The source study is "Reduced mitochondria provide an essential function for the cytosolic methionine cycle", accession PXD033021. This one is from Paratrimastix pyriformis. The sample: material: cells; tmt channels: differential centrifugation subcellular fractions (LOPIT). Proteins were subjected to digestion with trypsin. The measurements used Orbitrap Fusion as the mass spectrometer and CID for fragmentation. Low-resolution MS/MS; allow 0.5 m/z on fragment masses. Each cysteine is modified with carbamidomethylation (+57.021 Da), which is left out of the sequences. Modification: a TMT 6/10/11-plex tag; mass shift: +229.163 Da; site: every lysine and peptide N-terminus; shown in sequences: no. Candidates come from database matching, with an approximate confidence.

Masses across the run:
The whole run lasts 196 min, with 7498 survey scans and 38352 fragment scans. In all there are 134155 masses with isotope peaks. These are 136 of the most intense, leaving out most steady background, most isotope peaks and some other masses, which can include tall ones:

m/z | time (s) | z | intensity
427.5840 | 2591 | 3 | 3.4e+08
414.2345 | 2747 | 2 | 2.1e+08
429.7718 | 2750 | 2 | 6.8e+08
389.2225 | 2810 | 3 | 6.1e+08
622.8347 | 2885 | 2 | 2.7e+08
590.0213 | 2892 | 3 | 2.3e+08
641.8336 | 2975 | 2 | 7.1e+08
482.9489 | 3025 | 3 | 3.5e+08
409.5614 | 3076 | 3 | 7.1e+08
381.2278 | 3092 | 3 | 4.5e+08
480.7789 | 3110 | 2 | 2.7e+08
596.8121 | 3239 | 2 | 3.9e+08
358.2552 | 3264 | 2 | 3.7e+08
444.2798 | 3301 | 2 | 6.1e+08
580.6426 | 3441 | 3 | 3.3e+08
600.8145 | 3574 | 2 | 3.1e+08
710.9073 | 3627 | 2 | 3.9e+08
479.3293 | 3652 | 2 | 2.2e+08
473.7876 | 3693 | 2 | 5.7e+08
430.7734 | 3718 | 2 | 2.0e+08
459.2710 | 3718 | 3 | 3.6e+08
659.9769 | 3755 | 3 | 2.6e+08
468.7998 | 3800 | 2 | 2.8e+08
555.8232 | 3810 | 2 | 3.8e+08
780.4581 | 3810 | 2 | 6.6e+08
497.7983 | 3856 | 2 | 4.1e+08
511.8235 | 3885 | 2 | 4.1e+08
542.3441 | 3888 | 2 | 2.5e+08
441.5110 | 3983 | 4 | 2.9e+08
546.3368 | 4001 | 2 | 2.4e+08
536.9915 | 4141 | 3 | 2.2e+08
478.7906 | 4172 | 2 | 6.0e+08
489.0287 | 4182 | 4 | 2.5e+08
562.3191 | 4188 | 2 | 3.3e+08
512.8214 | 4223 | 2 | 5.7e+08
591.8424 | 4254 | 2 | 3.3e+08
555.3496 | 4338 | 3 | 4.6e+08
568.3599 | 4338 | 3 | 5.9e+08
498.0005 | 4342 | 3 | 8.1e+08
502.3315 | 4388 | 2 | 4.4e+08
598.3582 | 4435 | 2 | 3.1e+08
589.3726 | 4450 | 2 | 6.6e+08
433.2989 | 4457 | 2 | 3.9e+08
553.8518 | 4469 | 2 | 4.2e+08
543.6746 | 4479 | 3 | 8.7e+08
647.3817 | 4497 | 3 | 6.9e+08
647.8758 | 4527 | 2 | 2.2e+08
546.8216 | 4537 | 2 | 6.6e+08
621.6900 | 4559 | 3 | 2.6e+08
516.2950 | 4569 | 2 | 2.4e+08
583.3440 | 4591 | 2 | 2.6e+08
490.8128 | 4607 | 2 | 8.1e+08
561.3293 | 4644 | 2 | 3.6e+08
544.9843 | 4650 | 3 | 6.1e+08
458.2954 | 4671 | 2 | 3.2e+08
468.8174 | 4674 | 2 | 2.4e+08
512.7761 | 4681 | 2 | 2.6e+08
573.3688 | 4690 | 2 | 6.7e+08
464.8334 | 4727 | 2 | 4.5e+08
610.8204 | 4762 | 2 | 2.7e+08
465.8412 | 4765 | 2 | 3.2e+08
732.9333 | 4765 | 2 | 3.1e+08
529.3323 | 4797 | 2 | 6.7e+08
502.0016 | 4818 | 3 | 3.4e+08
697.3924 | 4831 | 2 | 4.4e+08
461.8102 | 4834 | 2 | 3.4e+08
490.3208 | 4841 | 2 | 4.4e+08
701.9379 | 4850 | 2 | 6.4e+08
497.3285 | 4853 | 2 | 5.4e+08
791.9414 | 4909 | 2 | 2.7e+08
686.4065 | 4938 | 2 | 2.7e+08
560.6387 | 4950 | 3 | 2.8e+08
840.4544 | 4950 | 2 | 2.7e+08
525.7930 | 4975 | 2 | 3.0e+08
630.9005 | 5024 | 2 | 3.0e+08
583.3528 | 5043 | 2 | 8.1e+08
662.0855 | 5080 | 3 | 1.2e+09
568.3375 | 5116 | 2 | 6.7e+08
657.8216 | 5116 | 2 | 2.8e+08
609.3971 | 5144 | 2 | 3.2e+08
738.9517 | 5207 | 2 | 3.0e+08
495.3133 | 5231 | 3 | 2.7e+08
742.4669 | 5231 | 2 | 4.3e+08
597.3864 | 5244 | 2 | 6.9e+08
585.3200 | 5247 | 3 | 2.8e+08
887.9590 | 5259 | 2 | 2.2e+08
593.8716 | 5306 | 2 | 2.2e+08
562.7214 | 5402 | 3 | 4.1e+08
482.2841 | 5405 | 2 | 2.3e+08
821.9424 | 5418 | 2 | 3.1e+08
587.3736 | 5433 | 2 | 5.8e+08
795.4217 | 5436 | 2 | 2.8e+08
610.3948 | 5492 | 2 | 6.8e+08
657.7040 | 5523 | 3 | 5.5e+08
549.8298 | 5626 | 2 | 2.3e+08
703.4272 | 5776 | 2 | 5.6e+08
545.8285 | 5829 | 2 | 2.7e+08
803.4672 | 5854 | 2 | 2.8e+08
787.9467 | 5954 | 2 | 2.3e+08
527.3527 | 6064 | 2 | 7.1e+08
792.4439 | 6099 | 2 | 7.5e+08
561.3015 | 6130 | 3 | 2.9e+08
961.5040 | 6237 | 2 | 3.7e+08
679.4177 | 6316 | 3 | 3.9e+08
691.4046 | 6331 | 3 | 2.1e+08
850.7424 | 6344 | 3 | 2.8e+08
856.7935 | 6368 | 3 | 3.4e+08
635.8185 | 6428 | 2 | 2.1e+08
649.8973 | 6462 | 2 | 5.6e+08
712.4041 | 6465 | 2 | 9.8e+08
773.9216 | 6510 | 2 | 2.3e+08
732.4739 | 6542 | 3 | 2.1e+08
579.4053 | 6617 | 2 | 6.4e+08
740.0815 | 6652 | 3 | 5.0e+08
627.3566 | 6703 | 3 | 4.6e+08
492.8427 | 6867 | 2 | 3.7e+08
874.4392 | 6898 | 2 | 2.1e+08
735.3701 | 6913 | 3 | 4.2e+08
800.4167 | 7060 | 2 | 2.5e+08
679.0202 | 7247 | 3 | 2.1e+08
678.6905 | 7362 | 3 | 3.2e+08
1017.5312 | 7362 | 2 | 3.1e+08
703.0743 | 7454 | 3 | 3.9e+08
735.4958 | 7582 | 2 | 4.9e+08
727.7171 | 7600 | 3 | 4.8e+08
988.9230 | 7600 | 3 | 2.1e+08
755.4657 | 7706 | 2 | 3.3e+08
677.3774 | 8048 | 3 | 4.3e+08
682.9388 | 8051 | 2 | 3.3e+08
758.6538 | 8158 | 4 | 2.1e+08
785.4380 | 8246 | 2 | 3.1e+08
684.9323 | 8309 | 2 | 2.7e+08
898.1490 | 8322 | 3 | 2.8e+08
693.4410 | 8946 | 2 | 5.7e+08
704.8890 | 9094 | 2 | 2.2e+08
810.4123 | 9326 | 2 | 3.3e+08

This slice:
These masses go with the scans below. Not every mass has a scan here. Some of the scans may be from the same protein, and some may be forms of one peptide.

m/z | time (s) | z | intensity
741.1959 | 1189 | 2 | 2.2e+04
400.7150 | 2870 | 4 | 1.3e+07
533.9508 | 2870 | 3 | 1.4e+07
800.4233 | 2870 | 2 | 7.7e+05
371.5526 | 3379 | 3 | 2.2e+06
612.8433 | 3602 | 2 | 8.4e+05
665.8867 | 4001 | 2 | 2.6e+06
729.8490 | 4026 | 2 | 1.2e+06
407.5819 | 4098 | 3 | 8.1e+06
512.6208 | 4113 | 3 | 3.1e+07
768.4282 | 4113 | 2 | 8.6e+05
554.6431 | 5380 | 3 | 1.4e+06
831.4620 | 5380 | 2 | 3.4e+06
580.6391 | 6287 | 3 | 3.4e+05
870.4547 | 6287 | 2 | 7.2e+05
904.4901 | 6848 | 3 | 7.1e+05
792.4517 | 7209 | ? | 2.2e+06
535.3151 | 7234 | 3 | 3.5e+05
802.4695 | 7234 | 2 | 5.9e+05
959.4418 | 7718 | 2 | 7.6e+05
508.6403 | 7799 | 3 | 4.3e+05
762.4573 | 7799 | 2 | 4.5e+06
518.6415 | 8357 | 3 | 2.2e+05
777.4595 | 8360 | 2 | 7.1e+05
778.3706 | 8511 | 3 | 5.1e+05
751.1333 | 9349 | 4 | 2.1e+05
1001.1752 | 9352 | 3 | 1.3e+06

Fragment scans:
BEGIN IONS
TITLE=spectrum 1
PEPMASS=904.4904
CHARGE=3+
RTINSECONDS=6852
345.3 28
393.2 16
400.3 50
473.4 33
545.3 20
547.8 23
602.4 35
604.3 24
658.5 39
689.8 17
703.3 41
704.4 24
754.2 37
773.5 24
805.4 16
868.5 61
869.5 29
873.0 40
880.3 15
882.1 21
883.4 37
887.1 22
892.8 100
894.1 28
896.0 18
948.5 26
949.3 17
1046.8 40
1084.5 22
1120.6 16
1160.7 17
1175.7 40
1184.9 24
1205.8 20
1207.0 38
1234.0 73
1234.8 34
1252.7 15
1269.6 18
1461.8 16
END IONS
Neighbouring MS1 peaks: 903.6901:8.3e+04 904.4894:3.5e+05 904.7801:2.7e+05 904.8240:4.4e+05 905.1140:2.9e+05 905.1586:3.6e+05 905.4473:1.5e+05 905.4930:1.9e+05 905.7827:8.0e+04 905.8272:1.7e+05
Fragment annotation:
- y3+ +VAR, 345.3
- y5+ +SL, 545.3
- y6+ +G, 602.4
- y7+ +T, 703.3
- y10+ +GST, 948.5
- y15++, 689.8
- b2+ +AV, 400.3
- b8+, 868.5
- b16++, 754.2
- b24++, 1084.5
- b27++ +SLV, 1234.0
- b28++ +A, 1269.6
- b17-H2O++, 773.5
- b23-H2O++, 1046.8
- y13+ or y28++, 1205.8
- y7+ iso1, 704.4
- b8+ iso1, 869.5
- y10+ iso1, 949.3
Peptide candidates: {"AVPGSGGLPAGLAGATGAEGSTTGSLVAR": "good, 90%"}

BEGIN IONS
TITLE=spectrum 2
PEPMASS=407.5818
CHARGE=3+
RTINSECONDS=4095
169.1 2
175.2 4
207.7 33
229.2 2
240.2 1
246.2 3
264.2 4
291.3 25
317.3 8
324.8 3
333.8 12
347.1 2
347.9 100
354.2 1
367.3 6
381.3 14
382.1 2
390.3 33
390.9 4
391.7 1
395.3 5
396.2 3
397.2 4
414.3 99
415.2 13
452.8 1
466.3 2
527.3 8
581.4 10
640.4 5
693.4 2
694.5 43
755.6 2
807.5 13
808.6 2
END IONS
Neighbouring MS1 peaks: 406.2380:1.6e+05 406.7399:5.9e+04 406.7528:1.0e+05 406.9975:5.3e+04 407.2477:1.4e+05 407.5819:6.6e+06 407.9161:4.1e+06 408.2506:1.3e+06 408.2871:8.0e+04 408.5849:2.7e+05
Fragment annotation:
- y1+ +R, 175.2
- y2+ +A, 246.2
- y3+ +A, 317.3
- y4+ +P, 414.3
- y4++, 207.7
- y5+ +L, 527.3
- y5++, 264.2
- y6+ +L, 640.4
- y7+ +D, 755.6
- b1+ +H, 367.3
- b2+ +V, 466.3
- b3+ +D, 581.4
- b3++, 291.3
- b4+ +L, 694.5
- b4++, 347.9
- b5+ +L, 807.5
- y4-NH3+, 397.2
- b5-H2O++, 395.3
- y4+ iso1, 415.2
- b5+ iso1, 808.6
Peptide candidates: {"HVDLLPAAR": "firm, 99%"}

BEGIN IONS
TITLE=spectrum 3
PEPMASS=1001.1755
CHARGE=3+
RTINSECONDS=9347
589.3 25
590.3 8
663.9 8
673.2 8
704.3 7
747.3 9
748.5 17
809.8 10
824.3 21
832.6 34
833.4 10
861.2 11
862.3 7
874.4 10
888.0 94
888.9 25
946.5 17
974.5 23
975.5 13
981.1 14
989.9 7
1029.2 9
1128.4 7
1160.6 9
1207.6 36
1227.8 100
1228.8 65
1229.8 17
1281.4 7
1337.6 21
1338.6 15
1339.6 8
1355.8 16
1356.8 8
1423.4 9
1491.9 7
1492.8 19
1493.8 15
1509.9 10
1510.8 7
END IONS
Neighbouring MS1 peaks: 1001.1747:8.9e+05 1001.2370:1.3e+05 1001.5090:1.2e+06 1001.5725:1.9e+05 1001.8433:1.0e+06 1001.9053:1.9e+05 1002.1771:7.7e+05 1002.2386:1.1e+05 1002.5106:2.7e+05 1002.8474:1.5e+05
Fragment annotation:
- y5+, 589.3
- y6+ +D, 704.3
- y8+ +LE, 946.5
- y11+ +PAI, 1227.8
- y12+ +Q, 1355.8
- y13+ +H, 1492.8
- y19++, 1128.4
- b5+, 861.2
- b6+ +I, 974.5
- b7+ +W, 1160.6
- b10+ +TTF, 1509.9
- b11++ +H, 824.3
- b12++ +Q, 888.0
- b18++, 1207.6
- b20++ +FL, 1337.6
- b10-H2O+, 1491.9
- b4+ or y13++, 747.3
- b5+ iso1, 862.3
- b6+ iso1, 975.5
- y11+ iso1, 1228.8
- y12+ iso1, 1356.8
- y13+ iso1, 1493.8
- b10+ iso1, 1510.8
Peptide candidates: {"EVCENIWTTFHQPAILEDFLPGR": "firm, 99%"}

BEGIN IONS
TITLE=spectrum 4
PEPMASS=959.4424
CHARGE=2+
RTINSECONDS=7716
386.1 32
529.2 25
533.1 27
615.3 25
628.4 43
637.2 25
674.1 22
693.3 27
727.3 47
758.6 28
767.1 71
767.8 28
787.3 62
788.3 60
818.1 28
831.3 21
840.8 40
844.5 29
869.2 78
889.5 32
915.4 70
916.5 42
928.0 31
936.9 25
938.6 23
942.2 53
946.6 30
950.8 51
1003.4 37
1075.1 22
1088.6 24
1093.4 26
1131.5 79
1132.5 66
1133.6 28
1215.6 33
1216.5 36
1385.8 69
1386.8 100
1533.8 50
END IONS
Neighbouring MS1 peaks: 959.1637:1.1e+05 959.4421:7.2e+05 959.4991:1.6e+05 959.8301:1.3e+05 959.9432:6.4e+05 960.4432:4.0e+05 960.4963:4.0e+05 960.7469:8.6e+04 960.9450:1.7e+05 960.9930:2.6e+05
Fragment annotation:
- y3+ +FGY, 386.1
- y4+ +M(ox), 533.1
- y7+ +QGI, 831.3
- y8+ +D, 946.6
- y9+ +G, 1003.4
- y11+ +GA, 1131.5
- b4+, 674.1
- b5+ +I, 787.3
- b6+ +G, 844.5
- b7+ +A, 915.4
- b10+ +GDQ, 1215.6
- b12+ +GI, 1385.8
- y5-H2O+, 628.4
- precursor-H2O++, 950.8
- b7+ iso1, 916.5
- y11+ iso1, 1132.5
Peptide candidates: {"AEEDIGAGDQGIM(ox)FGY": "firm, 99%"}

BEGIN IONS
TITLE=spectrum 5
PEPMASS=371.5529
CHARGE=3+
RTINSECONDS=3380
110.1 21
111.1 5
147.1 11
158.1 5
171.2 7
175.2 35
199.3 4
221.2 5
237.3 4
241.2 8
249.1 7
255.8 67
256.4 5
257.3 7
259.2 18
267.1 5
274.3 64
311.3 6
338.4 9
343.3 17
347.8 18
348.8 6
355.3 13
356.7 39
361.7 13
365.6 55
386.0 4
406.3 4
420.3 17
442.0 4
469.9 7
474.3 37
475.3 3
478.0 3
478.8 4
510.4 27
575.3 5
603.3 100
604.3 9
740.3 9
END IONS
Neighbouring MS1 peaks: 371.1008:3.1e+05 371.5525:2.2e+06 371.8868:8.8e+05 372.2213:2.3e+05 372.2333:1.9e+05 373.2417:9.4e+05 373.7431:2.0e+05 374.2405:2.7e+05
Fragment annotation:
- y1+ +R, 175.2
- y2+ +V, 274.3
- y4+ +HV, 510.4
- y4++, 255.8
- y6++ +ME, 386.0
- b1+ +L, 343.3
- b2+ +M, 474.3
- b3+ +E, 603.3
- b4+ +H, 740.3
- b5++ +V, 420.3
- b6++ +V, 469.9
- y1-NH3+, 158.1
- y2-NH3+, 257.3
- y3-H2O+, 355.3
- b4-H2O++, 361.7
- a3+, 575.3
- precursor-H2O+++, 365.6
- imm. H, 110.1
- b2+ iso1, 475.3
- b3+ iso1, 604.3
Peptide candidates: {"LMEHVVR": "firm, 99%"}

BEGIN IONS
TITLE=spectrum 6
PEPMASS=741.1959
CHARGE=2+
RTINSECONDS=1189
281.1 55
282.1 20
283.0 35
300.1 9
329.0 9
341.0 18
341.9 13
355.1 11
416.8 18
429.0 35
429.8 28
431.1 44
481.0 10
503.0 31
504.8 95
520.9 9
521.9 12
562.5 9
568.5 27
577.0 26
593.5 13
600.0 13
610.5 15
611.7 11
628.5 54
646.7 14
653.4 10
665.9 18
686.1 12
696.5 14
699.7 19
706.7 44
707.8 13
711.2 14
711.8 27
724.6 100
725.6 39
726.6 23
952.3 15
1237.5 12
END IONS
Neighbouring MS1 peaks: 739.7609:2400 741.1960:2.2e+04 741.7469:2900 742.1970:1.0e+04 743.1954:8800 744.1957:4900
Fragment annotation: -
Peptide candidates: no reliable match

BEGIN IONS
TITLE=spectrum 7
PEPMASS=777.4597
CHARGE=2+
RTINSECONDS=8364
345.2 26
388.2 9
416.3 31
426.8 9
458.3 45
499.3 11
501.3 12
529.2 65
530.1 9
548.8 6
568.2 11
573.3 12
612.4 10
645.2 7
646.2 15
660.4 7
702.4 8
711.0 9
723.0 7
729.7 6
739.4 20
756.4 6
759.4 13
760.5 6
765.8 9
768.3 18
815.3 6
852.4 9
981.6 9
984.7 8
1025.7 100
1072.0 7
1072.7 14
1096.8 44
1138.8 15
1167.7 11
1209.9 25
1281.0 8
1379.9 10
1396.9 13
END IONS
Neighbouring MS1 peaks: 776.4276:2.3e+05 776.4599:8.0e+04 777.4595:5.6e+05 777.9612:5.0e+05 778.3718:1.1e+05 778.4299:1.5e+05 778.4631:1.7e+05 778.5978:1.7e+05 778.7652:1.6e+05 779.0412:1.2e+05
Fragment annotation:
- y4+, 458.3
- y5+ +D, 573.3
- y6+ +E, 702.4
- y9+ +PLL, 1025.7
- y10+ +L, 1138.8
- y11+ +A, 1209.9
- b1+ +D, 345.2
- b2+ +A, 416.3
- b3+ +L, 529.2
- b5+ +PL, 739.4
- b7+ +LE, 981.6
- b8+ +D, 1096.8
- b9+ +A, 1167.7
- b11+ +IV, 1379.9
- a2+, 388.2
- a3+, 501.3
- precursor-H2O++, 768.3
- b3+ iso1, 530.1
Peptide candidates: {"DALPLLEDAIVR": "firm, 99%"}

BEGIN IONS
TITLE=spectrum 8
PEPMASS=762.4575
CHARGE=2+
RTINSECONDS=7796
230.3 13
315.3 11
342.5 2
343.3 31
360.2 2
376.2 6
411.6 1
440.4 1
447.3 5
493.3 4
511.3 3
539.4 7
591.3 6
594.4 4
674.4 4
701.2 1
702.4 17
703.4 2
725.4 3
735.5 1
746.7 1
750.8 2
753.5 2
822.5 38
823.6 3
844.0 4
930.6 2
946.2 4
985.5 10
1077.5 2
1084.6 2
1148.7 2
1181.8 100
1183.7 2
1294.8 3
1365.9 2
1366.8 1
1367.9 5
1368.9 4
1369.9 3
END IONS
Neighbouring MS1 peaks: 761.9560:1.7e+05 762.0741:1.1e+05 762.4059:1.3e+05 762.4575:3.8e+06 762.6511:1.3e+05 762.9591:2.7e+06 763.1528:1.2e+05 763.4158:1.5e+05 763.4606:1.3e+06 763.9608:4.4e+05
Fragment annotation:
- y1+ +K, 376.2
- y2+ +A, 447.3
- y3+ +F, 594.4
- y4+ +M, 725.4
- y5+ +P, 822.5
- y6+ +Y, 985.5
- y6++, 493.3
- y7+ +V, 1084.6
- y8+ +P, 1181.8
- y8++, 591.3
- b1+ +L, 343.3
- b2+ +P, 440.4
- b3+ +V, 539.4
- b4+ +Y, 702.4
- b6+ +PM, 930.6
- b7+ +F, 1077.5
- b8+ +A, 1148.7
- a1+, 315.3
- a3+, 511.3
- a4+, 674.4
- precursor-H2O++, 753.5
- b4+ iso1, 703.4
- y5+ iso1, 823.6
Peptide candidates: {"LPVYPMFAK": "firm, 99%"}

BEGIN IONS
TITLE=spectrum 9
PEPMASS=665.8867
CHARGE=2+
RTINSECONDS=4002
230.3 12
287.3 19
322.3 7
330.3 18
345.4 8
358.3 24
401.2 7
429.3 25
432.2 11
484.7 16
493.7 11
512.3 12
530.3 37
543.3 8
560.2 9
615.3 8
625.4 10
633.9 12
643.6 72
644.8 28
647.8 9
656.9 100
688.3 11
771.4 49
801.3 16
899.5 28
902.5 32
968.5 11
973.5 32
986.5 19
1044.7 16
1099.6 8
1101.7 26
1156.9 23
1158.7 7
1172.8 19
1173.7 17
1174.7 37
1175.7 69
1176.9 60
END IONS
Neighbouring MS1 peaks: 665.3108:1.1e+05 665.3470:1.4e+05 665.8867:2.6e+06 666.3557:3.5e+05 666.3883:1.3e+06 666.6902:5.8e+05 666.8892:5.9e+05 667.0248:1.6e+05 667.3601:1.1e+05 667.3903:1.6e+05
Fragment annotation:
- y3+ +LGR, 345.4
- y4+ +S, 432.2
- y5+ +Q, 560.2
- y6+ +Q, 688.3
- y7+ +L, 801.3
- y8+ +T, 902.5
- y9+ +A, 973.5
- y10+ +A, 1044.7
- b1+ +G, 287.3
- b2+ +A, 358.3
- b3+ +A, 429.3
- b4+ +T, 530.3
- b5+ +L, 643.6
- b6+ +Q, 771.4
- b7+ +Q, 899.5
- b8+ +S, 986.5
- b9+ +L, 1099.6
- y5-NH3+, 543.3
- b4-H2O+, 512.3
- b5-H2O+, 625.4
- b8-H2O+, 968.5
- a2+, 330.3
- precursor-H2O++, 656.9
- b5+ iso1, 644.8
Peptide candidates: {"GAATLQQSLGR": "firm, 99%"}

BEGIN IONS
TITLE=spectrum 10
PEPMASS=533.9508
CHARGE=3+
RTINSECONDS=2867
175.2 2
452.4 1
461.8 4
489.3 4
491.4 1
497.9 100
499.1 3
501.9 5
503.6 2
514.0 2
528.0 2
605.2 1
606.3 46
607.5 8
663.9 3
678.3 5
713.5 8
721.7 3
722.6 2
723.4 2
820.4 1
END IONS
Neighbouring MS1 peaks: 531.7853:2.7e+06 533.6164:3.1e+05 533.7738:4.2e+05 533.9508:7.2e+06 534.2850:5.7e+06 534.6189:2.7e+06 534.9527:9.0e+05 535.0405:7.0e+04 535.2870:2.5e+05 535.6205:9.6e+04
Fragment annotation:
- y1+ +R, 175.2
- y6+, 678.3
- y8++ +CR, 497.9
- b2+ +NF, 491.4
- b3+ +D, 606.3
- b5++ +CR, 461.8
- b9++, 663.9
- b10++ +V, 713.5
- precursor-H2O+++, 528.0
Peptide candidates: {"NFDCRPGHIVR": "firm, 99%"}

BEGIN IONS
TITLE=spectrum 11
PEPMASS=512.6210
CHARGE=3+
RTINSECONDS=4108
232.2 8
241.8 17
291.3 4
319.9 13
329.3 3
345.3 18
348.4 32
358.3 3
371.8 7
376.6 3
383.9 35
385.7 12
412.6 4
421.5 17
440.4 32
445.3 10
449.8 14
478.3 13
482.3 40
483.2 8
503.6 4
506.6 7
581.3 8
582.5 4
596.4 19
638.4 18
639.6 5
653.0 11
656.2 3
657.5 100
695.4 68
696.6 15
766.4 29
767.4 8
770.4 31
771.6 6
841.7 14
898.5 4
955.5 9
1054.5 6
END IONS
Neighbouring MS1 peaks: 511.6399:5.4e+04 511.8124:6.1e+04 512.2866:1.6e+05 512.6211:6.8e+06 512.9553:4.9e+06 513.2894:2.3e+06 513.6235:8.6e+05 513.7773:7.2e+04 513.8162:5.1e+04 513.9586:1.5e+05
Fragment annotation:
- y2+ +GR, 232.2
- y3+ +L, 345.3
- y4+ +H, 482.3
- y4++, 241.8
- y5+ +V, 581.3
- y5++, 291.3
- y6+ +G, 638.4
- y6++, 319.9
- y7+ +G, 695.4
- y7++, 348.4
- y8+ +A, 766.4
- y8++, 383.9
- y9++ +I, 440.4
- b1+ +Q, 358.3
- b2+ +S, 445.3
- b4+ +PD, 657.5
- b4++, 329.3
- b5+ +I, 770.4
- b5++, 385.7
- b6++ +A, 421.5
- b7+ +G, 898.5
- b7++, 449.8
- b8+ +G, 955.5
- b8++, 478.3
- b9+ +V, 1054.5
- b10++ +H, 596.4
- b11++ +L, 653.0
- precursor-H2O+++, 506.6
- y4+ iso1, 483.2
- y5+ iso1, 582.5
- y6+ iso1, 639.6
- y8+ iso1, 767.4
- b5+ iso1, 771.6
Peptide candidates: {"QSPDIAGGVHLGR": "firm, 99%"}

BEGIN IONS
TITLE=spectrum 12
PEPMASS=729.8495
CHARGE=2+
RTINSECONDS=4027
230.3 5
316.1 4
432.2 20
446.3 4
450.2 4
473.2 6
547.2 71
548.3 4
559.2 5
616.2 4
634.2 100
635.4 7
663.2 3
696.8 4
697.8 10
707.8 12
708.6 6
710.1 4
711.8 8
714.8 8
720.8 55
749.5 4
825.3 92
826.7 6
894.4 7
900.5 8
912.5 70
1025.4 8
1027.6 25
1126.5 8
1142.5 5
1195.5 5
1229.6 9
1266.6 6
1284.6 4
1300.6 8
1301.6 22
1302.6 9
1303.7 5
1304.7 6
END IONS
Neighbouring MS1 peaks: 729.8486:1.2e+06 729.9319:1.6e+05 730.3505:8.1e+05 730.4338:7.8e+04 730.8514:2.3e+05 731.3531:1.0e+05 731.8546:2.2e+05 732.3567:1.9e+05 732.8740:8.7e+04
Fragment annotation:
- y6+, 634.2
- y7+ +D, 749.5
- y8+ +Y, 912.5
- y9+ +D, 1027.6
- y10+ +D, 1142.5
- b2+ +SD, 432.2
- b4+ +DY, 710.1
- b5+ +D, 825.3
- b7+ +SL, 1025.4
- b8+ +T, 1126.5
- b10+ +SA, 1284.6
- y3-NH3+, 316.1
- y6-H2O+, 616.2
- b9-H2O+, 1195.5
- b10-H2O+, 1266.6
- y5+ or b3+, 547.2
- precursor-H2O++, 720.8
- y6+ iso1, 635.4
Peptide candidates: {"SDDYDSLTSAR": "firm, 99%"}

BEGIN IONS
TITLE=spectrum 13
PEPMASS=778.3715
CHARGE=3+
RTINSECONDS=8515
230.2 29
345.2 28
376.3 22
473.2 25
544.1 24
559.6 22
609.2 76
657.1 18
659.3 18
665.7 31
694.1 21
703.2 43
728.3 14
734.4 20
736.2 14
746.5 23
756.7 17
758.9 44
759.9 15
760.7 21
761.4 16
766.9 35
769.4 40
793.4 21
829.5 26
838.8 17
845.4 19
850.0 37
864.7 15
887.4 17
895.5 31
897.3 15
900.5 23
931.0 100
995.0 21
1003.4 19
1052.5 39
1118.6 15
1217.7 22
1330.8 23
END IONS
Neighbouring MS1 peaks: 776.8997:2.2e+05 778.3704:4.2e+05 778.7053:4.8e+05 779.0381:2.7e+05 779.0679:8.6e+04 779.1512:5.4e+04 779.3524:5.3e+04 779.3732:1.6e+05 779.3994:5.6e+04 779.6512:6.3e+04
Fragment annotation:
- y2+ +PN, 230.2
- y3+ +D, 345.2
- y4+ +Q, 473.2
- y9+, 1003.4
- b4+, 746.5
- b5+ +V, 845.4
- b8+ +SDA, 1118.6
- b9+ +V, 1217.7
- b9++, 609.2
- b10+ +L, 1330.8
- b10++, 665.7
- b12++ +DA, 758.9
- b13++ +C, 838.8
- b14++ +L, 895.5
- b15++ +A, 931.0
- b16++ +Q, 995.0
- b17++ +D, 1052.5
- b10-H2O++, 657.1
Peptide candidates: {"LCDQVSDAVLDACLAQDPN": "firm, 99%"}

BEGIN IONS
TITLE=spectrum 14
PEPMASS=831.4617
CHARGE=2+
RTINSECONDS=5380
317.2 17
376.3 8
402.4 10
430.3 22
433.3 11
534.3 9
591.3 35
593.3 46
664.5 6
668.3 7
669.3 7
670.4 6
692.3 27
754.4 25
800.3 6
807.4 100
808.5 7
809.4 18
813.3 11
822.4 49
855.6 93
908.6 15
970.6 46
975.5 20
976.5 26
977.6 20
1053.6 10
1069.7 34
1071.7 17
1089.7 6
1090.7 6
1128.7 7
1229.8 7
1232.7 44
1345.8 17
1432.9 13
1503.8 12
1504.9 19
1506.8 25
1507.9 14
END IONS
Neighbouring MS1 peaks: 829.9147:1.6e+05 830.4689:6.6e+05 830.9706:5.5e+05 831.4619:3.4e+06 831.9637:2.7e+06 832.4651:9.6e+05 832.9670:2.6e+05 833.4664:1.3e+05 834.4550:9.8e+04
Fragment annotation:
- y1+ +K, 376.3
- y2+ +G, 433.3
- y3+ +T, 534.3
- y4+ +G, 591.3
- y5+ +Y, 754.4
- y6+ +T, 855.6
- y7+ +D, 970.6
- y8+ +V, 1069.7
- y9+ +Y, 1232.7
- y10+ +I, 1345.8
- b1+ +S, 317.2
- b2+ +I, 430.3
- b3+ +Y, 593.3
- b4+ +V, 692.3
- b5+ +D, 807.4
- b6+ +T, 908.6
- b7+ +Y, 1071.7
- b8+ +G, 1128.7
- b9+ +T, 1229.8
- b7-H2O+, 1053.6
- a2+, 402.4
- a4+, 664.5
- precursor-H2O++, 822.4
- b5+ iso1, 808.5
Peptide candidates: {"SIYVDTYGTGK": "firm, 99%"}

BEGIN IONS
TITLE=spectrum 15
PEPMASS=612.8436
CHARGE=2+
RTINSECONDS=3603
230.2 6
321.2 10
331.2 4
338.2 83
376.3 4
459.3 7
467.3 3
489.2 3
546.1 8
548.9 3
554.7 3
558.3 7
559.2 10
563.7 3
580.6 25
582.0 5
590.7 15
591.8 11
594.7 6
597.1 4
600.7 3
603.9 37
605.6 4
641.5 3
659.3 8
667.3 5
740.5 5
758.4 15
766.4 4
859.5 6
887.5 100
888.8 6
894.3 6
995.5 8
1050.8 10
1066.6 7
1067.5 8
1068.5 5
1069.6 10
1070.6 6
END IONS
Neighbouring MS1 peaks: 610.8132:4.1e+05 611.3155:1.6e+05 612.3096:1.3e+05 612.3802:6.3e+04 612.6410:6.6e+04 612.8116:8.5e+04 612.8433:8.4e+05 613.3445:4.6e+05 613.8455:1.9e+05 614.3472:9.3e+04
Fragment annotation:
- y2+ +YR, 338.2
- y3+ +E, 467.3
- y5+ +TV, 667.3
- y6+ +V, 766.4
- y7+ +Q, 894.3
- b1+ +T, 331.2
- b2+ +Q, 459.3
- b3+ +V, 558.3
- b4+ +T, 659.3
- b5+ +V, 758.4
- b6+ +E, 887.5
- b7+ +Y, 1050.8
- y2-NH3+, 321.2
- b4-H2O+, 641.5
- b5-H2O+, 740.5
- a6+, 859.5
- precursor-H2O++, 603.9
Peptide candidates: {"TQVTVEYR": "firm, 99%"}

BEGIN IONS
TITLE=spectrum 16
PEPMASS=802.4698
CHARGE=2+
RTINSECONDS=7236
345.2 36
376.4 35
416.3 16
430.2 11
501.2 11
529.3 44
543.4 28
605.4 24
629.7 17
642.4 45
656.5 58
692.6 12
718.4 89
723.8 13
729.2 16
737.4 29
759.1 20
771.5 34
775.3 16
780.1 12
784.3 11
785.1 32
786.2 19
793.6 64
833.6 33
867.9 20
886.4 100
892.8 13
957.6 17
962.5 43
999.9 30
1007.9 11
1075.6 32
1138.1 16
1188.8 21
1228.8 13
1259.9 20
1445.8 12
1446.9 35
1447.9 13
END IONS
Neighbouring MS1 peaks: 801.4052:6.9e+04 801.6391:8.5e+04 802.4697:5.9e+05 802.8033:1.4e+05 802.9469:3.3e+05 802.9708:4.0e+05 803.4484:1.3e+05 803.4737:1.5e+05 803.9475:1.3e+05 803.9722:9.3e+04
Fragment annotation:
- y1+ +K, 376.4
- y3+ +TQ, 605.4
- y4+ +L, 718.4
- y5+ +D, 833.6
- y6+ +E, 962.5
- y7+ +L, 1075.6
- y8+ +L, 1188.8
- y9+ +A, 1259.9
- b1+ +D, 345.2
- b2+ +A, 416.3
- b3+ +L, 529.3
- b4+ +L, 642.4
- b5+ +E, 771.5
- b6+ +D, 886.4
- b9+ +LTQ, 1228.8
- a3+, 501.2
- precursor-H2O++, 793.6
Peptide candidates: {"DALLEDLTQK": "firm, 99%"}

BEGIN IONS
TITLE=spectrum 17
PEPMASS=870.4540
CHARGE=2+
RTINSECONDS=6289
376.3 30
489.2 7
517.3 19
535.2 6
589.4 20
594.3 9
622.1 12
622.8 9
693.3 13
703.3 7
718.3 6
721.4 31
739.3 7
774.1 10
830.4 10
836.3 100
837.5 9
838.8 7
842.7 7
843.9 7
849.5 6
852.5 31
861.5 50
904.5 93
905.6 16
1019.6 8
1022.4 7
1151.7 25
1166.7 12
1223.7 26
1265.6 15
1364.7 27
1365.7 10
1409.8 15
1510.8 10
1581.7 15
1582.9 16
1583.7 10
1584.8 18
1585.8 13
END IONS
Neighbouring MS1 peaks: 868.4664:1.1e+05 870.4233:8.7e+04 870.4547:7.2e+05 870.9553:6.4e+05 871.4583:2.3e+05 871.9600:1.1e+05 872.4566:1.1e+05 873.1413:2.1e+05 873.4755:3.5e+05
Fragment annotation:
- y1+ +K, 376.3
- y3+ +NV, 589.4
- y4+ +E, 718.3
- y5+ +W, 904.5
- y6+ +D, 1019.6
- y7+ +F, 1166.7
- y8+ +G, 1223.7
- y10+ +GE, 1409.8
- b3+ +TGE, 517.3
- b5+ +GF, 721.4
- b6+ +D, 836.3
- b7+ +W, 1022.4
- b8+ +E, 1151.7
- b9+ +N, 1265.6
- b10+ +V, 1364.7
- b5-H2O+, 703.3
- a3+, 489.2
- precursor-H2O++, 861.5
- b6+ iso1, 837.5
- y5+ iso1, 905.6
- b10+ iso1, 1365.7
Peptide candidates: {"TGEGFDWENVK": "firm, 99%"}

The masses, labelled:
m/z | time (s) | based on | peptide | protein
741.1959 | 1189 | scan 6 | unlabelled | -
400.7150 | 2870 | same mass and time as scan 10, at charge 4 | NFDCRPGHIVR | S-adenosylmethionine synthase (A0ABQ8UNS9)
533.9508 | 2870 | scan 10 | NFDCRPGHIVR | S-adenosylmethionine synthase (A0ABQ8UNS9)
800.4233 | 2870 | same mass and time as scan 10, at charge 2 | NFDCRPGHIVR | S-adenosylmethionine synthase (A0ABQ8UNS9)
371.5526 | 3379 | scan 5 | LMEHVVR | S-adenosylmethionine synthase (A0ABQ8UNS9)
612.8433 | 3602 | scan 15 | TQVTVEYR | S-adenosylmethionine synthase (A0ABQ8UNS9)
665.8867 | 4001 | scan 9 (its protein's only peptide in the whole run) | GAATLQQSLGR | Pumilio 12 (A0ABQ8UND5) (rests on one peptide)
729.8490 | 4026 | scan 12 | SDDYDSLTSAR | MJ1316 RNA cyclic group end recognition domain-containing protein (A0ABQ8UPW9)
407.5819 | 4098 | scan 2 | HVDLLPAAR | D-alanine--D-alanine ligase (A0ABQ8U680)
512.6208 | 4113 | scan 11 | QSPDIAGGVHLGR | S-adenosylmethionine synthase (A0ABQ8UNS9)
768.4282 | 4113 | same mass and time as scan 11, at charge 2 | QSPDIAGGVHLGR | S-adenosylmethionine synthase (A0ABQ8UNS9)
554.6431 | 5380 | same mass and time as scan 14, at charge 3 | SIYVDTYGTGK | S-adenosylmethionine synthase (A0ABQ8UNS9)
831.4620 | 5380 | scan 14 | SIYVDTYGTGK | S-adenosylmethionine synthase (A0ABQ8UNS9)
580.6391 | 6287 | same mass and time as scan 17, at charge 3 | TGEGFDWENVK | S-adenosylmethionine synthase (A0ABQ8UNS9)
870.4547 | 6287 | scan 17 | TGEGFDWENVK | S-adenosylmethionine synthase (A0ABQ8UNS9)
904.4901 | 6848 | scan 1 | AVPGSGGLPAGLAGATGAEGSTTGSLVAR | MJ1316 RNA cyclic group end recognition domain-containing protein (A0ABQ8UPW9)
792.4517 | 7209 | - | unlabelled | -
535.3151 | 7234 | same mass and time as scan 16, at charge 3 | DALLEDLTQK | MJ1316 RNA cyclic group end recognition domain-containing protein (A0ABQ8UPW9)
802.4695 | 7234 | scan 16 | DALLEDLTQK | MJ1316 RNA cyclic group end recognition domain-containing protein (A0ABQ8UPW9)
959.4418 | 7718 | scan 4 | AEEDIGAGDQGIM(ox)FGY | S-adenosylmethionine synthase (A0ABQ8UNS9)
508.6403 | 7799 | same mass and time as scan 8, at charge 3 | LPVYPMFAK | D-alanine--D-alanine ligase (A0ABQ8U680)
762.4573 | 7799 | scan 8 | LPVYPMFAK | D-alanine--D-alanine ligase (A0ABQ8U680)
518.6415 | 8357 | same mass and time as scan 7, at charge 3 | DALPLLEDAIVR | MJ1316 RNA cyclic group end recognition domain-containing protein (A0ABQ8UPW9)
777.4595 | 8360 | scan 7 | DALPLLEDAIVR | MJ1316 RNA cyclic group end recognition domain-containing protein (A0ABQ8UPW9)
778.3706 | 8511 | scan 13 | LCDQVSDAVLDACLAQDPN | S-adenosylmethionine synthase (A0ABQ8UNS9)
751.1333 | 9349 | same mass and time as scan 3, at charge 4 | EVCENIWTTFHQPAILEDFLPGR | D-alanine--D-alanine ligase (A0ABQ8U680)
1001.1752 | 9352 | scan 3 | EVCENIWTTFHQPAILEDFLPGR | D-alanine--D-alanine ligase (A0ABQ8U680)

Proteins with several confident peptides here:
- Scans 1, 7, 12 and 16: 4 peptides of MJ1316 RNA cyclic group end recognition domain-containing protein (PAPYR_4145, A0ABQ8UPW9). These scans cover residues 334-354 and 616-656 of its 1347 residues.
- Scans 2, 3 and 8: 3 peptides of D-alanine--D-alanine ligase (PAPYR_10366, A0ABQ8U680). These scans cover residues 747-755, 759-767 and 791-813 of its 980 residues.
- Scans 4, 5, 10, 11, 13, 14, 15 and 17: 8 peptides of S-adenosylmethionine synthase (PAPYR_3833, A0ABQ8UNS9). These scans cover residues 24-42, 104-132, 173-180, 215-221, 322-332, 345-355 and 376-386 of its 392 residues.